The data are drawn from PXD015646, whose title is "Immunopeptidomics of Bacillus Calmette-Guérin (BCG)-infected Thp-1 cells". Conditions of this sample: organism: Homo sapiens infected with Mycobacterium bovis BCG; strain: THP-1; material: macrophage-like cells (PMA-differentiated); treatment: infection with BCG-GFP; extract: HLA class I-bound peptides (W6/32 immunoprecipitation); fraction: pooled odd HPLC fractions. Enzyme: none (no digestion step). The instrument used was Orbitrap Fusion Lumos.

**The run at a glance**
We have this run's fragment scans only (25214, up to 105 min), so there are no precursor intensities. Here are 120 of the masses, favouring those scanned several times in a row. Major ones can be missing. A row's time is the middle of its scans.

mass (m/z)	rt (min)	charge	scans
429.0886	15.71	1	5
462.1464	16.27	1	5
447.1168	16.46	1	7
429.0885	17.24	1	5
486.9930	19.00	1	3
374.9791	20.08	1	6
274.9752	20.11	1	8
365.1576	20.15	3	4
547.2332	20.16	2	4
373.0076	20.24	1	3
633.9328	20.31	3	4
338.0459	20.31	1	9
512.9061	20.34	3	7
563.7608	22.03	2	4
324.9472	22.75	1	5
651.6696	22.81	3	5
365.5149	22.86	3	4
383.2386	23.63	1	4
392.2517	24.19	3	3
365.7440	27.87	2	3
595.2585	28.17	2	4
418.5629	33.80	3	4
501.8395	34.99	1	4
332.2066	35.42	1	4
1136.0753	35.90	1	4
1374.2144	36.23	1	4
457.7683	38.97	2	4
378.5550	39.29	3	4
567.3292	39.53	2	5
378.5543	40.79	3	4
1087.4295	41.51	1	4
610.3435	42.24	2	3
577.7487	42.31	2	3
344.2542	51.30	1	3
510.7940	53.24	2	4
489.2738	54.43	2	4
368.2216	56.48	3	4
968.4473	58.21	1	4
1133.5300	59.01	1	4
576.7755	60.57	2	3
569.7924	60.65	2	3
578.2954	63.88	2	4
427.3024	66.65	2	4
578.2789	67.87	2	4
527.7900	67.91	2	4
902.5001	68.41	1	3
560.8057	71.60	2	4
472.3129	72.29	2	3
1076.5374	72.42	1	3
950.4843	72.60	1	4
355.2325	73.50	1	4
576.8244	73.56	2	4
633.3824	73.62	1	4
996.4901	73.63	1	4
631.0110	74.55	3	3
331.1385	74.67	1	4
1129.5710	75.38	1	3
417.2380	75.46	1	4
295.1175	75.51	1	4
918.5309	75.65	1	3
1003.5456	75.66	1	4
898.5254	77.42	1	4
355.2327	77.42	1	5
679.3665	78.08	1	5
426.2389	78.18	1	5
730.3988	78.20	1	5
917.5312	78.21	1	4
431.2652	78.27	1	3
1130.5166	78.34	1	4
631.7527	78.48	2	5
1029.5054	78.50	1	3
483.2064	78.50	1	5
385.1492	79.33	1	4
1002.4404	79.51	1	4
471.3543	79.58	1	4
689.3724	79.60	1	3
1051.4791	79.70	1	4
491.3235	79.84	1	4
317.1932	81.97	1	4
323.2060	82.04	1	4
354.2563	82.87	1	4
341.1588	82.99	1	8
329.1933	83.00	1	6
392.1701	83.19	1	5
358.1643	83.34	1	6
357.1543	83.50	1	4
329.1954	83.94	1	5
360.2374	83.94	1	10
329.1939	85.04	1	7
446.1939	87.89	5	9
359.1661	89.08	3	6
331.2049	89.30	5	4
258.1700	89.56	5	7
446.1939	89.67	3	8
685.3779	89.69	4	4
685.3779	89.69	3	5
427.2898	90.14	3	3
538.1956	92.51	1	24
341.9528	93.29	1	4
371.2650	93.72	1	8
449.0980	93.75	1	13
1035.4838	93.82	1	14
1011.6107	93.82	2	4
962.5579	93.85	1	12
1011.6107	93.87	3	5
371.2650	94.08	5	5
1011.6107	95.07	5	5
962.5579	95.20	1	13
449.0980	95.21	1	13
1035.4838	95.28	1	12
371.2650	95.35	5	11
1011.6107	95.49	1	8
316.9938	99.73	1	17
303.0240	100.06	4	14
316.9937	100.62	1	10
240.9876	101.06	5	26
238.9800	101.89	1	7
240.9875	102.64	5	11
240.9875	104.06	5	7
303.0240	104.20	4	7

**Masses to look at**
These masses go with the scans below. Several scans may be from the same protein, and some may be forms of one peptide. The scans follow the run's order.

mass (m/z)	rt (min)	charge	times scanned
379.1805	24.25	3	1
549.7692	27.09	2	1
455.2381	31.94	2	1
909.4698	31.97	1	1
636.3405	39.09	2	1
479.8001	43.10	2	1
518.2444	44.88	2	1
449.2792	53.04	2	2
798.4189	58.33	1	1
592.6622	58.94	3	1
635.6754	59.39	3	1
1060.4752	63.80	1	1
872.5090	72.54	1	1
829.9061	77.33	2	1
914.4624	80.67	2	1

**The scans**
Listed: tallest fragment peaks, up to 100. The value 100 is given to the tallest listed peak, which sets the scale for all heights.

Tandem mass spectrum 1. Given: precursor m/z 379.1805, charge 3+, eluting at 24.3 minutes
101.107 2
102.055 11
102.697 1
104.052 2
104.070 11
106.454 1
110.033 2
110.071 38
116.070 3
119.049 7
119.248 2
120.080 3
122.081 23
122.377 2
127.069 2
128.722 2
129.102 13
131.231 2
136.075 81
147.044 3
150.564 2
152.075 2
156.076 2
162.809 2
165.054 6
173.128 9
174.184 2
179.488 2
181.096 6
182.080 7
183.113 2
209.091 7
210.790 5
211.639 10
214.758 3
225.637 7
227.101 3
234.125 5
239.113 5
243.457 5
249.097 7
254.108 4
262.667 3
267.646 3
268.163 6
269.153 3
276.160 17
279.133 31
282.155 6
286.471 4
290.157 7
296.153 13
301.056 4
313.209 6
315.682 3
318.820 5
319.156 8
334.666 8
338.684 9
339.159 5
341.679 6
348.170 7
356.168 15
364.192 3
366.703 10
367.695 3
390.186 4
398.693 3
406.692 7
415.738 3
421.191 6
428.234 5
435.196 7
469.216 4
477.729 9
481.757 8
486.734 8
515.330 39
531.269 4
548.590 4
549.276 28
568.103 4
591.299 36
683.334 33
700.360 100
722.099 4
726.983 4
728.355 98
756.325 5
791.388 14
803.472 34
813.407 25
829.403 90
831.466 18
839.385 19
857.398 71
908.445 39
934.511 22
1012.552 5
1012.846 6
Peaks accounted for: {"y1 +Y": 182.080, "y2 +P": 279.133, "y7^2+": 486.734, "b3 +YDR": 435.196, "b4 +R": 591.299, "b4^2+": 296.153, "b5 +H": 728.355, "b6 +E": 857.398, "b7^2+ +P": 477.729, "b5-NH3^2+": 356.168, "b6-H2O": 839.385, "b7-NH3^2+": 469.216, "a5": 700.360, "a6": 829.403, "int. DRR": 428.234, "Imm-E": 102.055, "Imm-H": 110.071, "Imm-Y": 136.075}
Best match: YDRRHEPY
Probability correct: 99%
Source protein: AT-rich interactive domain-containing protein 1B (ARID1B, Q8NFD5, Homo sapiens)

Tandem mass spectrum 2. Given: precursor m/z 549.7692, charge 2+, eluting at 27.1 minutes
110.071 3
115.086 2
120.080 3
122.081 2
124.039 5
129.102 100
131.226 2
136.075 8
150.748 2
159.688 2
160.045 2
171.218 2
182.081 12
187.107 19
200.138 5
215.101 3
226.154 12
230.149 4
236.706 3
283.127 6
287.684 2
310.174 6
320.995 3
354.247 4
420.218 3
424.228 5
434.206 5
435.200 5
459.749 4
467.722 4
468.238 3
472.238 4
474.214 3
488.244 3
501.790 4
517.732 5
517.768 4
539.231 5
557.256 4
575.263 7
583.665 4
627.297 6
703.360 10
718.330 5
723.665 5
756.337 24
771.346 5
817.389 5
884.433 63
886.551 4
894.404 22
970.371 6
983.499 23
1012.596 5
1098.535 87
Peaks accounted for: {"y1 +Y": 182.081, "y2 +K": 310.174, "y5 +EST": 627.297, "y6 +E": 756.337, "y7 +K": 884.433, "y8 +V": 983.499, "b2 +DV": 215.101, "b4 +KE": 472.238, "y7-NH3^2+": 434.206, "b7-H2O": 771.346, "a2": 187.107, "int. KEES": 474.214, "Imm-Y": 136.075}
Best match: DVKEESTKY
Probability correct: 99%
Source protein: Transmembrane protein 168 (TMEM168, Q9H0V1, Homo sapiens)

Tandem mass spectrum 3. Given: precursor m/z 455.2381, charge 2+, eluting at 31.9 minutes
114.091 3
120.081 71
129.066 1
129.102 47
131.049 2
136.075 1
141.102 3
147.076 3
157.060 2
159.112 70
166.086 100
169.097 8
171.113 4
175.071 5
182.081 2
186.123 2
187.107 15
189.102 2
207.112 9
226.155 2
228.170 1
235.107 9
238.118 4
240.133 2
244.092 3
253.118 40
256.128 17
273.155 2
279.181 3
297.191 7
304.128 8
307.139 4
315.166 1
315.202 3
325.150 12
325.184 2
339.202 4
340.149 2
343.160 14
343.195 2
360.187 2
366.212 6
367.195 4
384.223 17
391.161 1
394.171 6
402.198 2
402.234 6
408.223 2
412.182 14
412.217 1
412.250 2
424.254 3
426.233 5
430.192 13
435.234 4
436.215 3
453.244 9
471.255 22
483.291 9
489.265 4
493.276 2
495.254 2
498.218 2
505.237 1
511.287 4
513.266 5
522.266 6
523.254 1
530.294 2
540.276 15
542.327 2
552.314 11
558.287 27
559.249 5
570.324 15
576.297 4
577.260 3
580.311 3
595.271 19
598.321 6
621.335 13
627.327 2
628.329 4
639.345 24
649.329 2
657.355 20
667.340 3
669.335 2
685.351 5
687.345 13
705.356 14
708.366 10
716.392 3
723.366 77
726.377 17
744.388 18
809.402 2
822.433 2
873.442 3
Peaks accounted for: {"y1 +F": 166.086, "y2 +S": 253.118, "y3 +S": 340.149, "y5 +AS": 498.218, "y6 +P": 595.271, "y7 +K": 723.366, "y8 +V": 822.433, "b2 +SV": 187.107, "b3 +K": 315.202, "b4 +P": 412.250, "b5 +A": 483.291, "b6 +S": 570.324, "b7 +S": 657.355, "b8 +S": 744.388, "y2-H2O": 235.107, "y6-H2O": 577.260, "y7-H2O": 705.356, "b2-H2O": 169.097, "b3-H2O": 297.191, "b6-H2O": 552.314, "b7-H2O": 639.345, "b8-H2O": 726.377, "a2": 159.112, "a6": 542.327, "a8": 716.392, "int. SS-CO": 147.076, "int. SS-H2O": 157.060, "int. SS": 175.071, "int. KP": 226.155, "int. VK": 228.170, "int. PAS-H2O": 238.118, "int. PAS": 256.128, "int. PASS": 343.160, "int. KPAS": 384.223, "int. PASSS": 430.192, "Imm-F": 120.081}
Best match: SVKPASSSF
Probability correct: 99%
Source protein: Ribosomal biogenesis protein LAS1L (LAS1L, Q9Y4W2, Homo sapiens)

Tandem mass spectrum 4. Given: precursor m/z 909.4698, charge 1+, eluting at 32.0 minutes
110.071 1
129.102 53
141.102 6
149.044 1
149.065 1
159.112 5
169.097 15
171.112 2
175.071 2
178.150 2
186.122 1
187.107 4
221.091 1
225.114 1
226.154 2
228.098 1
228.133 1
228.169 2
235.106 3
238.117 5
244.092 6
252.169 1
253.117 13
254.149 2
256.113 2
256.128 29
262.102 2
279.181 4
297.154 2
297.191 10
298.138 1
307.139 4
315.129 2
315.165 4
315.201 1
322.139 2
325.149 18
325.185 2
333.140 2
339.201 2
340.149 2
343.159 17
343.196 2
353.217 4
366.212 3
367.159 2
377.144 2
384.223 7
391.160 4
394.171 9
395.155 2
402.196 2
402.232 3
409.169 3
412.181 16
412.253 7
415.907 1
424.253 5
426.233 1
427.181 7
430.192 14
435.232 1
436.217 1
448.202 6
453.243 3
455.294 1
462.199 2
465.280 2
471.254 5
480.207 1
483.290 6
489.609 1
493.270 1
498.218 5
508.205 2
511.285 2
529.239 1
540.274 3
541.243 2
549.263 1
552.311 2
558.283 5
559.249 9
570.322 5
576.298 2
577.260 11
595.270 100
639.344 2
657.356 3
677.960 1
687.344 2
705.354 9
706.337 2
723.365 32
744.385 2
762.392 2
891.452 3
The same neutral mass as scan 3, at another charge and at about the same time. The peaks in common include scan 3's b6, b7, b8, y2, y3, y5, y6 and y7.
Peaks accounted for: {"y2 +SF": 253.117, "y3 +S": 340.149, "y4 +S": 427.181, "y5 +A": 498.218, "y6 +P": 595.270, "y7 +K": 723.365, "b2 +SV": 187.107, "b3 +K": 315.201, "b4 +P": 412.253, "b5 +A": 483.290, "b6 +S": 570.322, "b7 +S": 657.356, "b8 +S": 744.385, "y2-H2O": 235.106, "y3-H2O": 322.139, "y4-H2O": 409.169, "y5-H2O": 480.207, "y6-H2O": 577.260, "y7-H2O": 705.354, "y7-NH3": 706.337, "b5-H2O": 465.280, "b6-H2O": 552.311, "b7-H2O": 639.344, "a2": 159.112, "a5": 455.294, "prec-H2O": 891.452, "int. PAS-H2O": 238.117, "int. SSS-H2O": 244.092, "int. PAS": 256.128, "int. SSS": 262.102, "int. KPA": 297.191, "int. ASSS": 333.140, "int. PASS": 343.159, "int. KPAS": 384.223, "int. PASSS": 430.192}
Best match: SVKPASSSF
Probability correct: 99%
Source protein: Ribosomal biogenesis protein LAS1L (LAS1L, Q9Y4W2, Homo sapiens)

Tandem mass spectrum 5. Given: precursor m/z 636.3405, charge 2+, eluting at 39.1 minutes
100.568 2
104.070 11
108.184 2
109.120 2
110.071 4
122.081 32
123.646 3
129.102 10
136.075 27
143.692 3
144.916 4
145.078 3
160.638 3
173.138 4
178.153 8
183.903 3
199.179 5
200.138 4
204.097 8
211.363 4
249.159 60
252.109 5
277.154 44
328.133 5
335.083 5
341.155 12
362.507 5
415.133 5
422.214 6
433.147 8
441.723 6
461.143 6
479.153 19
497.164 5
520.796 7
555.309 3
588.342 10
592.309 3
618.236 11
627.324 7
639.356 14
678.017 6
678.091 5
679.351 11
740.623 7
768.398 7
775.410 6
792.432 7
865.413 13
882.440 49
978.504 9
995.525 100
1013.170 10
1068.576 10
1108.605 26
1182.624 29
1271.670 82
Peaks accounted for: {"y2 +NA": 204.097, "y3 +H": 341.155, "y6 +KGL": 639.356, "y7 +E": 768.398, "y8 +N": 882.440, "y8^2+": 441.723, "y9 +I": 995.525, "y10 +L": 1108.605, "b2 +YL": 277.154, "b9": 1068.576, "b10 +N": 1182.624, "y8-NH3": 865.413, "y9-NH3": 978.504, "a2": 249.159, "prec": 1271.670, "int. HN": 252.109, "int. GLHN": 422.214, "Imm-H": 110.071, "Imm-Y": 136.075}
Best match: YLINEKGLHNA
Probability correct: 99%
Source protein: CX3C chemokine receptor 1 (CX3CR1, P49238, Homo sapiens)

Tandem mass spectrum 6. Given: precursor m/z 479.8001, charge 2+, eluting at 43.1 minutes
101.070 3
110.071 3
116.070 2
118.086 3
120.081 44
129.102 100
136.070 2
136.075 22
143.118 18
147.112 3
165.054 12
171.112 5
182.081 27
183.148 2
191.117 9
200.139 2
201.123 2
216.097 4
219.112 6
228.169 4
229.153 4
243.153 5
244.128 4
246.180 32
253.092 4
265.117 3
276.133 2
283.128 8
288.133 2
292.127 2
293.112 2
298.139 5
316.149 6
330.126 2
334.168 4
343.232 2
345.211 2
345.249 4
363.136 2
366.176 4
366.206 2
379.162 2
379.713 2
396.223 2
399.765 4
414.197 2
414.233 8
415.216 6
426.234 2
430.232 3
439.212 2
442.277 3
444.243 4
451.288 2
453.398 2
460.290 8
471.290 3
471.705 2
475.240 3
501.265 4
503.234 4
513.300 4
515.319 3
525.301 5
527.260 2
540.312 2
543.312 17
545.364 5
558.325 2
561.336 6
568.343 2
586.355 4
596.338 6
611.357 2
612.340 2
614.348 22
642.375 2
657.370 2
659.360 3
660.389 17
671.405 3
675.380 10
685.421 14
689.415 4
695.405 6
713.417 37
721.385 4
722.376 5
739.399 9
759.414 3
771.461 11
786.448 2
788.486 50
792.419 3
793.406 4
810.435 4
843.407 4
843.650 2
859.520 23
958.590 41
Peaks accounted for: {"y1 +V": 118.086, "y2 +K": 246.180, "y3 +V": 345.249, "y5 +SL": 545.364, "y6 +D": 660.389, "y7 +K": 788.486, "y8^2+ +L": 451.288, "b2 +GL": 171.112, "b4 +KD": 414.233, "b5 +S": 501.265, "b6 +L": 614.348, "b7 +V": 713.417, "y2-H2O": 228.169, "y2-NH3": 229.153, "y6-H2O": 642.375, "y7-NH3": 771.461, "b4-H2O": 396.223, "b6-H2O": 596.338, "b7-H2O": 695.405, "a2": 143.118, "a6": 586.355, "a7": 685.421, "prec-NH3^2+": 471.290, "prec": 958.590, "int. DSL-H2O": 298.139, "int. DSL": 316.149, "int. DSLV": 415.216, "int. LKDS": 444.243}
Best match: GLKDSLVKV
Probability correct: 99%
Source protein: Ras-related protein Rab-44 (RAB44, Q7Z6P3, Homo sapiens)

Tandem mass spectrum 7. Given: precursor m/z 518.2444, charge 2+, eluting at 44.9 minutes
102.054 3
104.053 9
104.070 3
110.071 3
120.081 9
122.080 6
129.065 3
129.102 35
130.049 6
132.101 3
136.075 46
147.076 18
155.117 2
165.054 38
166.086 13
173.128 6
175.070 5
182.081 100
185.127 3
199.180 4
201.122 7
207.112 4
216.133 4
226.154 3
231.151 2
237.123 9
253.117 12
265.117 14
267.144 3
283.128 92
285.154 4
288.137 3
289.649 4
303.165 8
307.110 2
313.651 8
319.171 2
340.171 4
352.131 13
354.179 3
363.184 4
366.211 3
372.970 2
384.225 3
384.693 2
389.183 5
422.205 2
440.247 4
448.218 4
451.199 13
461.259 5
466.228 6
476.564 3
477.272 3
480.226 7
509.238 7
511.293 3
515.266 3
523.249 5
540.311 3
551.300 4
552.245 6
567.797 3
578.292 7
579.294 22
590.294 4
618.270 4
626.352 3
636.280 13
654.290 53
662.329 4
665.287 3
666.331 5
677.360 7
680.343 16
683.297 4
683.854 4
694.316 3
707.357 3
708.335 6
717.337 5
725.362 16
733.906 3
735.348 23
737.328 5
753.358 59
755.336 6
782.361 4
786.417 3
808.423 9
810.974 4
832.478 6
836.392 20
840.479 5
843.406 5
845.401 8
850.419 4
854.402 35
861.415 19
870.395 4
Peaks accounted for: {"y1 +Y": 182.081, "y2 +T": 283.128, "y7": 861.415, "b2 +SS": 175.070, "b3 +K": 303.165, "b4 +Y": 466.228, "b5 +G": 523.249, "b6 +M": 654.290, "b7 +V": 753.358, "b8 +T": 854.402, "y2-H2O": 265.117, "y5-H2O": 552.245, "y7-H2O": 843.406, "y7-H2O^2+": 422.205, "b3-H2O": 285.154, "b4-H2O": 448.218, "b6-H2O": 636.280, "b7-H2O": 735.348, "b8-H2O": 836.392, "a2": 147.076, "a7": 725.362, "prec-H2O^2+": 509.238, "int. VT-CO": 173.128, "int. VT": 201.122, "int. SK": 216.133, "int. GMV": 288.137, "int. YGM": 352.131, "int. GMVT": 389.183, "int. YGMV": 451.199, "int. KYGM": 480.226, "Imm-M": 104.053, "Imm-Y": 136.075}
Best match: SSKYGMVTY
Probability correct: 99%
Source protein: Glycerol-3-phosphate acyltransferase 4 (GPAT4, Q86UL3, Homo sapiens)

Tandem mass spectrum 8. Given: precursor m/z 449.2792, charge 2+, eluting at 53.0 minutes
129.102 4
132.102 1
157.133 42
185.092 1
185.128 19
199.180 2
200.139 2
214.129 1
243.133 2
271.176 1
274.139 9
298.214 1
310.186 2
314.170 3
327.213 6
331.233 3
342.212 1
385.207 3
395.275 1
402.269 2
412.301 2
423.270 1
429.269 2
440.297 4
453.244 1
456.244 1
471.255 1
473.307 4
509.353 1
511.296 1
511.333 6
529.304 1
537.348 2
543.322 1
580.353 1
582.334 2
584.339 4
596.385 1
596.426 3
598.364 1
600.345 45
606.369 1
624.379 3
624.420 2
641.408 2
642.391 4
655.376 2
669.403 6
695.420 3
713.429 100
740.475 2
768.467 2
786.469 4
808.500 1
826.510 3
Peaks accounted for: {"y3 +PSA": 274.139, "y5 +RI": 543.322, "y6 +G": 600.345, "y7 +L": 713.429, "y8 +L": 826.510, "b2 +AL": 185.128, "b3 +L": 298.214, "b5 +GR": 511.333, "b6 +I": 624.420, "b8 +PS": 808.500, "y6-H2O": 582.334, "y7-H2O": 695.420, "a2": 157.133, "a6": 596.426, "int. PS": 185.092, "int. GR": 214.129, "int. LGR": 327.213, "int. LLGR": 440.297}
Best match: ALLGRIPSA
Probability correct: 99%
Source protein: ATP synthase F(1) complex subunit beta, mitochondrial (ATP5F1B, P06576, Homo sapiens)

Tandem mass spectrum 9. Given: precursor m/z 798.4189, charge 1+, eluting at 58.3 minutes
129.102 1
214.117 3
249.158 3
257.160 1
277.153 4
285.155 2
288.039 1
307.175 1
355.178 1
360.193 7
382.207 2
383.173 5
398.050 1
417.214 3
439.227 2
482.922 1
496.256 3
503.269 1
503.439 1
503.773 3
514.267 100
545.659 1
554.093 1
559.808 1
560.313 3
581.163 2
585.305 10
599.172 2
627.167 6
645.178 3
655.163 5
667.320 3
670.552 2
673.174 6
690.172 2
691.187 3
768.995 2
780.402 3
Peaks accounted for: {"y3 +PML": 360.193, "y4 +G": 417.214, "y5 +P": 514.267, "y6 +A": 585.305, "b3 +AAA": 214.117, "b4 +A": 285.155, "b5 +P": 382.207, "b6 +G": 439.227, "b8 +PM": 667.320, "a4": 257.160, "prec-H2O": 780.402, "int. PGPM": 383.173}
Best match: AAAAPGPML
Probability correct: 99%
Source protein: AT-rich interactive domain-containing protein 1B (ARID1B, Q8NFD5, Homo sapiens)

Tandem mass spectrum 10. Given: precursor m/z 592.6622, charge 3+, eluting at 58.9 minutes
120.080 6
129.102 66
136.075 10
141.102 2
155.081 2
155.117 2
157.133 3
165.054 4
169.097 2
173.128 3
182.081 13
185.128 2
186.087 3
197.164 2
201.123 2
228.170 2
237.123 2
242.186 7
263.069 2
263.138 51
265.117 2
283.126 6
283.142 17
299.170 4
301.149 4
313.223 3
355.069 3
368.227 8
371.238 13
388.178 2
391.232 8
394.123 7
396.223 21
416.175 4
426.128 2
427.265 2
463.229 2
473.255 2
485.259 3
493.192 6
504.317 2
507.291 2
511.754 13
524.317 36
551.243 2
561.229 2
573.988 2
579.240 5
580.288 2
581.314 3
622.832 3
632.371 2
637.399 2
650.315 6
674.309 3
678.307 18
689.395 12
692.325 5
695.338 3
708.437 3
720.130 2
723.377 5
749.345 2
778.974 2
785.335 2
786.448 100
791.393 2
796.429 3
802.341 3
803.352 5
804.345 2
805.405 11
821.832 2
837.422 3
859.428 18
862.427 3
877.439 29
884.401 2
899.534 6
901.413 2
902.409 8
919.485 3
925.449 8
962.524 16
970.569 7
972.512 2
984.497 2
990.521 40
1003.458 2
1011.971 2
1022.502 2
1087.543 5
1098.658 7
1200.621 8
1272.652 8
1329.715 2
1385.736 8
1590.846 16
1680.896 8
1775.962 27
Peaks accounted for: {"y2 +PF": 263.138, "y3 +K": 391.232, "y4 +L": 504.317, "y5 +Q": 632.371, "y6 +G": 689.395, "y7 +P": 786.448, "y8 +L": 899.534, "y9 +A": 970.569, "y10 +K": 1098.658, "y14": 1590.846, "b3 +GKD": 301.149, "b4 +D": 416.175, "b5 +Y": 579.240, "b6 +V": 678.307, "b8 +KA": 877.439, "b9 +L": 990.521, "b12 +PGQ": 1272.652, "b13 +L": 1385.736, "b2-NH3": 169.097, "b3-H2O": 283.142, "b5-H2O": 561.229, "b8-H2O": 859.428, "b9-H2O": 972.512, "a4": 388.178, "a5": 551.243, "a6": 650.315, "a9": 962.524, "prec": 1775.962, "int. PG": 155.081, "int. AL-CO": 157.133, "int. AL": 185.128, "int. GQ": 186.087, "int. VK": 228.170, "int. LK": 242.186, "int. GQL": 299.170, "int. KAL": 313.223, "int. DDY": 394.123, "int. LPGQ": 396.223, "int. GQLK": 427.265, "int. DDYV": 493.192, "int. PGQLK": 524.317, "Imm-F": 120.080, "Imm-Y": 136.075}
Best match: GKDDYVKALPGQLKPF
Probability correct: 99%
Source protein: Glutathione S-transferase P (GSTP1, P09211, Homo sapiens)

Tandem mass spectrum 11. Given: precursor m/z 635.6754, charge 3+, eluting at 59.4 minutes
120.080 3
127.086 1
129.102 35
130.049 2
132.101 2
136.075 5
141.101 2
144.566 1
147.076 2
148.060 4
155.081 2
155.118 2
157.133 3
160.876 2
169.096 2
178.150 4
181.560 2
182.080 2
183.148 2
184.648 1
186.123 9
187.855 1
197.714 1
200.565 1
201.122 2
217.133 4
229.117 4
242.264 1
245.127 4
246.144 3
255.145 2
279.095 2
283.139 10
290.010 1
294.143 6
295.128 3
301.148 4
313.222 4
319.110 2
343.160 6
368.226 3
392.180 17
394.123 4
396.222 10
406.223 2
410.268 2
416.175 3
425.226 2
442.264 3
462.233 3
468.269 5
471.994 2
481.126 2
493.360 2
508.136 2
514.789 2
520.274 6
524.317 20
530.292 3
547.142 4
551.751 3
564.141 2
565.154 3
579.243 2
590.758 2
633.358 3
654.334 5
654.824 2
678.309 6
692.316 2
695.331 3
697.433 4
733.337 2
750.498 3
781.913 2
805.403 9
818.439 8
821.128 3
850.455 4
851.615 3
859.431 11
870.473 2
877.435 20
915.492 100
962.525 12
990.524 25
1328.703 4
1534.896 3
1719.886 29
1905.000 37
Against scan 10, the neutral mass is about 129.04 Da heavier. Shared peaks include that scan's b3, b4, b5, b6, b8 and b9. Shifted by that mass: scan 10's y2 to 392.180 (y3 here), y3 to 520.274 (y4 here), y4 to 633.358 (y5 here), y6 to 818.439 (y7 here), y7 to 915.492 (y8 here).
Peaks accounted for: {"y1 +E": 148.060, "y2 +F": 295.128, "y3 +P": 392.180, "y4 +K": 520.274, "y5 +L": 633.358, "y7 +GQ": 818.439, "y8 +P": 915.492, "y9^2+ +L": 514.789, "y15": 1719.886, "b2 +GK": 186.123, "b3 +D": 301.148, "b4 +D": 416.175, "b5 +Y": 579.243, "b6 +V": 678.309, "b8 +KA": 877.435, "b9 +L": 990.524, "y1-H2O": 130.049, "b2-NH3": 169.096, "b3-H2O": 283.139, "b8-H2O": 859.431, "b16-H2O^2+": 870.473, "a9": 962.525, "prec": 1905.000, "int. PG-CO": 127.086, "int. PG": 155.081, "int. PF-CO": 217.133, "int. PF": 245.127, "int. DY": 279.095, "int. KAL": 313.222, "int. DDY": 394.123, "int. LPGQ": 396.222, "int. PGQLK": 524.317, "Imm-F": 120.080, "Imm-Y": 136.075}
Best match: GKDDYVKALPGQLKPFE
Probability correct: 99%
Source protein: Glutathione S-transferase P (GSTP1, P09211, Homo sapiens)

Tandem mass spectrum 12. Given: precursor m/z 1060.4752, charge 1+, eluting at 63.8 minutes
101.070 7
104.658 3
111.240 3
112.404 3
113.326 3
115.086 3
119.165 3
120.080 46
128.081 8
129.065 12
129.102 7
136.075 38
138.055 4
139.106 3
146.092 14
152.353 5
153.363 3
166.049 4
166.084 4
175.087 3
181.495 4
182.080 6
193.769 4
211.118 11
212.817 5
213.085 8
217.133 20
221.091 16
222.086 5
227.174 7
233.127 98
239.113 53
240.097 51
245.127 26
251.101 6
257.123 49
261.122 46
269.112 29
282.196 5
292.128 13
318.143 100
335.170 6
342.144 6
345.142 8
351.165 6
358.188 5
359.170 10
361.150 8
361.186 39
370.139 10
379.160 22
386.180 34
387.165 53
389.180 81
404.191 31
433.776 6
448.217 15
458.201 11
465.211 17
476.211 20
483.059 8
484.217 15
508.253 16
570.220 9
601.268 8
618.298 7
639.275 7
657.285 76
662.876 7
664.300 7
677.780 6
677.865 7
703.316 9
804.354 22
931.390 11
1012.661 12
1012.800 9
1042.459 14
Peaks accounted for: {"y1 +Y": 182.080, "y2 +S": 269.112, "y6": 657.285, "y7 +F": 804.354, "b2 +QQ": 257.123, "b3 +F": 404.191, "b5 +PY": 664.300, "y2-H2O": 251.101, "y4-H2O": 379.160, "y6-H2O": 639.275, "b4-NH3": 484.217, "b6-H2O": 703.316, "a1": 101.070, "prec-H2O": 1042.459, "int. YGA": 292.128, "int. PYG": 318.143, "int. PYGA": 389.180, "int. FPYG": 465.211, "int. PYGAS": 476.211, "Imm-F": 120.080, "Imm-Y": 136.075}
Best match: QQFPYGASY
Probability correct: 99%
Source protein: AT-rich interactive domain-containing protein 1B (ARID1B, Q8NFD5, Homo sapiens)

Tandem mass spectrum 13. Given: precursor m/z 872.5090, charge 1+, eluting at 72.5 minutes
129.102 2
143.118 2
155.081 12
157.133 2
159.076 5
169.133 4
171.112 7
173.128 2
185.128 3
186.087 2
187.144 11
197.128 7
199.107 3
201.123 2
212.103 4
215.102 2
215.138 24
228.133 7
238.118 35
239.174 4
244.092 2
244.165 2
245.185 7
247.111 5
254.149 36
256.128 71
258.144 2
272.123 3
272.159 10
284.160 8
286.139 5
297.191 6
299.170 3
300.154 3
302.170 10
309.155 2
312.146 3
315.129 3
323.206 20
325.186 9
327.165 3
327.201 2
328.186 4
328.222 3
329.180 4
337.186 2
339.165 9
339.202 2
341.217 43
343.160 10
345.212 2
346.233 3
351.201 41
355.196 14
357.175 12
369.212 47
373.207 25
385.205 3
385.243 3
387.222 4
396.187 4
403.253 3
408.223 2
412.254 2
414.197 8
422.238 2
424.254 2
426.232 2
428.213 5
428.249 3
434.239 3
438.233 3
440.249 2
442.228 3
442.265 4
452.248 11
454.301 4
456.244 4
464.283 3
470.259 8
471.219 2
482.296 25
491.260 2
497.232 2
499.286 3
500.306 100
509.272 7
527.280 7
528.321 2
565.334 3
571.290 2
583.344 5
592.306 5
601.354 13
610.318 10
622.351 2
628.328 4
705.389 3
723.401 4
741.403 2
Peaks accounted for: {"y2 +IL": 245.185, "y3 +T": 346.233, "y4 +G": 403.253, "y5 +P": 500.306, "y6 +T": 601.354, "b2 +AS": 159.076, "b3 +I": 272.159, "b4 +T": 373.207, "b5 +P": 470.259, "b6 +G": 527.280, "b7 +T": 628.328, "y3-H2O": 328.222, "y4-H2O": 385.243, "y5-H2O": 482.296, "y6-H2O": 583.344, "b4-H2O": 355.196, "b5-H2O": 452.248, "b6-H2O": 509.272, "b7-H2O": 610.318, "b8-H2O": 723.401, "a3": 244.165, "a4": 345.212, "a5": 442.265, "a6": 499.286, "int. TPG-H2O": 238.118, "int. TPG": 256.128, "int. SIT-H2O": 284.160, "int. SIT": 302.170, "int. TPGT": 357.175, "int. ITPG": 369.212}
Best match: ASITPGTIL
Probability correct: 99%
Source protein: Large ribosomal subunit protein eL6 (RPL6, Q02878, Homo sapiens)

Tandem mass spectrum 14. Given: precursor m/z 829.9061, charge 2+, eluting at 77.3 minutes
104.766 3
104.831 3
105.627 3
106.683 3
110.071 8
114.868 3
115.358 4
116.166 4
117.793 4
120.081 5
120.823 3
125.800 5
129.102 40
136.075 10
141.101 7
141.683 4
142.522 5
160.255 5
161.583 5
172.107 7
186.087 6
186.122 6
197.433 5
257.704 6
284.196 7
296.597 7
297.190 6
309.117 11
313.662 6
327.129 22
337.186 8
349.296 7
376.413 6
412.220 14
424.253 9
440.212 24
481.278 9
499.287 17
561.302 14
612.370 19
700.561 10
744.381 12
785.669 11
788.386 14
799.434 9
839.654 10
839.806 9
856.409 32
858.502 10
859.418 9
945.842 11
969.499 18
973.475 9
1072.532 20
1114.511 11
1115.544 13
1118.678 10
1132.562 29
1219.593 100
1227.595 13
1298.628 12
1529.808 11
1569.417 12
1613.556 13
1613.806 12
Peaks accounted for: {"y8": 856.409, "y9 +L": 969.499, "y10 +Y": 1132.562, "y11 +S": 1219.593, "b4": 327.129, "b5 +L": 440.212, "b11": 1114.511, "b12 +I": 1227.595, "b13 +A": 1298.628, "y10-NH3": 1115.544, "b4-H2O": 309.117, "a5": 412.220, "Imm-H": 110.071, "Imm-Y": 136.075}
Best match: DGPGLSYLSSHIANVE
Probability correct: 99%
Source protein: Gelsolin (GSN, Q3SX14, Bos taurus), a common contaminant

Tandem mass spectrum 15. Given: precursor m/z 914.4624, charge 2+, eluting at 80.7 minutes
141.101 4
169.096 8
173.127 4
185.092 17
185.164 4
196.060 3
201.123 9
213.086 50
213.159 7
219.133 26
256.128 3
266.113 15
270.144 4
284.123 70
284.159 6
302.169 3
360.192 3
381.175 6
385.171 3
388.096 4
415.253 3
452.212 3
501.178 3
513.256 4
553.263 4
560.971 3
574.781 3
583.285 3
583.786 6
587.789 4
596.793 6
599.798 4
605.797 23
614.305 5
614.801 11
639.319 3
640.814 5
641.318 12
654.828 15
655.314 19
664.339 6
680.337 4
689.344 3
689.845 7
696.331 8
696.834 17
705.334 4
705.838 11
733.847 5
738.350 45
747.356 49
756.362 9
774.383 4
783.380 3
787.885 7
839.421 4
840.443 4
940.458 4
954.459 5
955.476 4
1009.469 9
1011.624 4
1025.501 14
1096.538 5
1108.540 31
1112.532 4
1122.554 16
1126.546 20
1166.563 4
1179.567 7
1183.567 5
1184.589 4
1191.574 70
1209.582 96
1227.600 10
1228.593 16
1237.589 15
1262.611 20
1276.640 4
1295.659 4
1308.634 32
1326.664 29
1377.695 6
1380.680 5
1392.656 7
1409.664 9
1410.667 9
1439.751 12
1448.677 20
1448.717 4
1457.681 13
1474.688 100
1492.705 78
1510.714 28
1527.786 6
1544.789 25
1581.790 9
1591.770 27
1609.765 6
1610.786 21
Peaks accounted for: {"y2 +LS": 219.133, "y15": 1544.789, "b2 +DP": 213.086, "b3 +A": 284.123, "b4 +P": 381.175, "b5 +A": 452.212, "b6 +T": 553.263, "b10": 1009.469, "b11 +L": 1122.554, "b12 +D": 1237.589, "b14 +AT": 1409.664, "b14^2+": 705.334, "b15 +T": 1510.714, "y2-H2O": 201.123, "b3-H2O": 266.113, "b14-H2O^2+": 696.331, "b15-H2O": 1492.705, "b16-H2O": 1591.770, "a2": 185.092, "a3": 256.128, "a12": 1209.582, "int. PAT": 270.144, "int. TTV-H2O": 284.159, "int. TTV": 302.169, "int. TTVL": 415.253, "b14 13C": 1410.667}
Best match: DPAPATTFAHLDATTVLS
Probability correct: 99%
Source protein: ATP synthase F(1) complex subunit beta, mitochondrial (ATP5F1B, P06576, Homo sapiens)

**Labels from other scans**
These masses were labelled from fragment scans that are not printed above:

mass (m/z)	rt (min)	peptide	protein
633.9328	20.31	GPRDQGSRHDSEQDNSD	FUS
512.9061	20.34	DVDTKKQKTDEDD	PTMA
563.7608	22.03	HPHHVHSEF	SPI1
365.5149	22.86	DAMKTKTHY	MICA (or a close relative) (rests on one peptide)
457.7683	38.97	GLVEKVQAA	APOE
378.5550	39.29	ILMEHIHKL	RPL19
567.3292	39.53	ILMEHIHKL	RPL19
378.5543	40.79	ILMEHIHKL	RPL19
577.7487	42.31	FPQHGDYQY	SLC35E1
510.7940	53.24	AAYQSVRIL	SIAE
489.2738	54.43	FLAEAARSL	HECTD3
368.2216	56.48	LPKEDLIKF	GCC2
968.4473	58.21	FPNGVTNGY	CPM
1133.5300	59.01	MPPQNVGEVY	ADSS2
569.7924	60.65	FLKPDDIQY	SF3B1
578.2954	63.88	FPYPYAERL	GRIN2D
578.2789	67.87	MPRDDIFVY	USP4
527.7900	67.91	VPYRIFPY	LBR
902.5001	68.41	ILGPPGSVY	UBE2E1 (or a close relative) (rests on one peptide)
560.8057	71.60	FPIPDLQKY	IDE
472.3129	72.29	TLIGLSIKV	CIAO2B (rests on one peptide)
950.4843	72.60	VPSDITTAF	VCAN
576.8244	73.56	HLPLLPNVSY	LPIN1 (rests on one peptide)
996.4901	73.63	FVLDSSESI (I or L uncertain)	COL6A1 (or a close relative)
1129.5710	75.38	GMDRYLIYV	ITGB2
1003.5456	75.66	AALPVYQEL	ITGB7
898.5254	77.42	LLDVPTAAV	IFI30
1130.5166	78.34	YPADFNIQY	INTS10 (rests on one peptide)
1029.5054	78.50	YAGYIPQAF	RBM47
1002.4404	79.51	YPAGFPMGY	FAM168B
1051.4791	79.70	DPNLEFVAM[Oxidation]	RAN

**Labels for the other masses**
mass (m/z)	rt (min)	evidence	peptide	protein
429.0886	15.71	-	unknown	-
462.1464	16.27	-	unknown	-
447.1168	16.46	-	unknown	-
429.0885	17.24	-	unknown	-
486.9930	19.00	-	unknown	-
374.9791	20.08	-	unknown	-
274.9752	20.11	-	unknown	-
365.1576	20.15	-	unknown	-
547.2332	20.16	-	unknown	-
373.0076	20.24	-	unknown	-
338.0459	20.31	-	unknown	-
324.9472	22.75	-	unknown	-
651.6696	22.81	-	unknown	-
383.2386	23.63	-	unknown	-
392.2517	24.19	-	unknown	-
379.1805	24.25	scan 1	YDRRHEPY	ARID1B
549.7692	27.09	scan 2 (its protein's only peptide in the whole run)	DVKEESTKY	TMEM168 (rests on one peptide)
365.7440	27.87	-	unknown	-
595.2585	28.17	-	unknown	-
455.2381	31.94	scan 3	SVKPASSSF	LAS1L
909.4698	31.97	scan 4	SVKPASSSF	LAS1L
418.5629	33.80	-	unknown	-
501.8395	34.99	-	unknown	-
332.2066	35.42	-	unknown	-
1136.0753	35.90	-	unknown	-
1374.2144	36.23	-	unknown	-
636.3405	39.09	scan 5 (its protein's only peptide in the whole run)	YLINEKGLHNA	CX3CR1 (rests on one peptide)
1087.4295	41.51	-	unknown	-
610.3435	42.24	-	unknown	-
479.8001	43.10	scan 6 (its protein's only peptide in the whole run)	GLKDSLVKV	RAB44 (rests on one peptide)
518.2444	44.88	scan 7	SSKYGMVTY	GPAT4
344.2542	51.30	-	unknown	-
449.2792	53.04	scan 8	ALLGRIPSA	ATP5F1B
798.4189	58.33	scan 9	AAAAPGPML	ARID1B
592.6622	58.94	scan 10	GKDDYVKALPGQLKPF	GSTP1
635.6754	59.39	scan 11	GKDDYVKALPGQLKPFE	GSTP1
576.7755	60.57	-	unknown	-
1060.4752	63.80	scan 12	QQFPYGASY	ARID1B
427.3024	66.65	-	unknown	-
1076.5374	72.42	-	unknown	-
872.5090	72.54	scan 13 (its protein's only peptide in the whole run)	ASITPGTIL	RPL6 (rests on one peptide)
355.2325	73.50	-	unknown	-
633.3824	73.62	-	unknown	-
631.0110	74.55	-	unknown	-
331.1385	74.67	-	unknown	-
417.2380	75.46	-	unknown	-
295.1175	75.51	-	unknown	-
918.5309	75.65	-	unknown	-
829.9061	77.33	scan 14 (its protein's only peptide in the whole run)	DGPGLSYLSSHIANVE	GSN of Bos taurus, a contaminant (rests on one peptide)
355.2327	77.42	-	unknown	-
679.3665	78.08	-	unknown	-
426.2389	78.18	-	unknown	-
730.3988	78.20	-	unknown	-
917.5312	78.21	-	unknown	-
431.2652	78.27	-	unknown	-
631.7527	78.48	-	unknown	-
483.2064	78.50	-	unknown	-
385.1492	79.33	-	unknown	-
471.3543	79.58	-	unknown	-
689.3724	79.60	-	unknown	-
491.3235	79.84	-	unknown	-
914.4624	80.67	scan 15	DPAPATTFAHLDATTVLS	ATP5F1B
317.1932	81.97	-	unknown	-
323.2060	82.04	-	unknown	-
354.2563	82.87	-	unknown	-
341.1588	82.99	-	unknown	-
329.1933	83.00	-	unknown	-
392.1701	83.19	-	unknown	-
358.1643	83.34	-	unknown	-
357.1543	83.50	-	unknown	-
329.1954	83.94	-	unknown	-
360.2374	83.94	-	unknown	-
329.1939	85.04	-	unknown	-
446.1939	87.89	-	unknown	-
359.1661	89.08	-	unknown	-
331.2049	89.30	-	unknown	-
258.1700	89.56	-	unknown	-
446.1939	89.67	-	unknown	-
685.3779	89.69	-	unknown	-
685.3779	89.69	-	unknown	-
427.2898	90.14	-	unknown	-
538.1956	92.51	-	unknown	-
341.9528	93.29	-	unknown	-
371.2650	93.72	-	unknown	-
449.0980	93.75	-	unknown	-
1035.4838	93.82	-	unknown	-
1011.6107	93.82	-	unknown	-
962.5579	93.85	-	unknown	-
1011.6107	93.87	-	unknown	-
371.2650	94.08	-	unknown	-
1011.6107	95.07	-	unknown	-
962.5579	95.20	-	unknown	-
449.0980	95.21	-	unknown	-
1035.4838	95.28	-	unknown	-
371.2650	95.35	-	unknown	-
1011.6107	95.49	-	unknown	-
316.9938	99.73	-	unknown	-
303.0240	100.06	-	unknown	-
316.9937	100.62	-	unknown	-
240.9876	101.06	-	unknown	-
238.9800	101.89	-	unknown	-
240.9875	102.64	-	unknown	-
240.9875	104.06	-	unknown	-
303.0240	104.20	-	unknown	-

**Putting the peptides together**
- Scans 1, 9 and 12: 3 peptides of AT-rich interactive domain-containing protein 1B (ARID1B, Q8NFD5, Homo sapiens). These scans cover residues 50-58 and 1397-1412 of its 2319 residues.
- Scans 8 and 15: 2 peptides of ATP synthase F(1) complex subunit beta, mitochondrial (ATP5F1B, P06576, Homo sapiens). These scans cover residues 320-328 and 369-386 of its 529 residues.
- Scans 10 and 11: 2 peptides of Glutathione S-transferase P (GSTP1, P09211, Homo sapiens). These scans cover residues 115-131 of its 210 residues.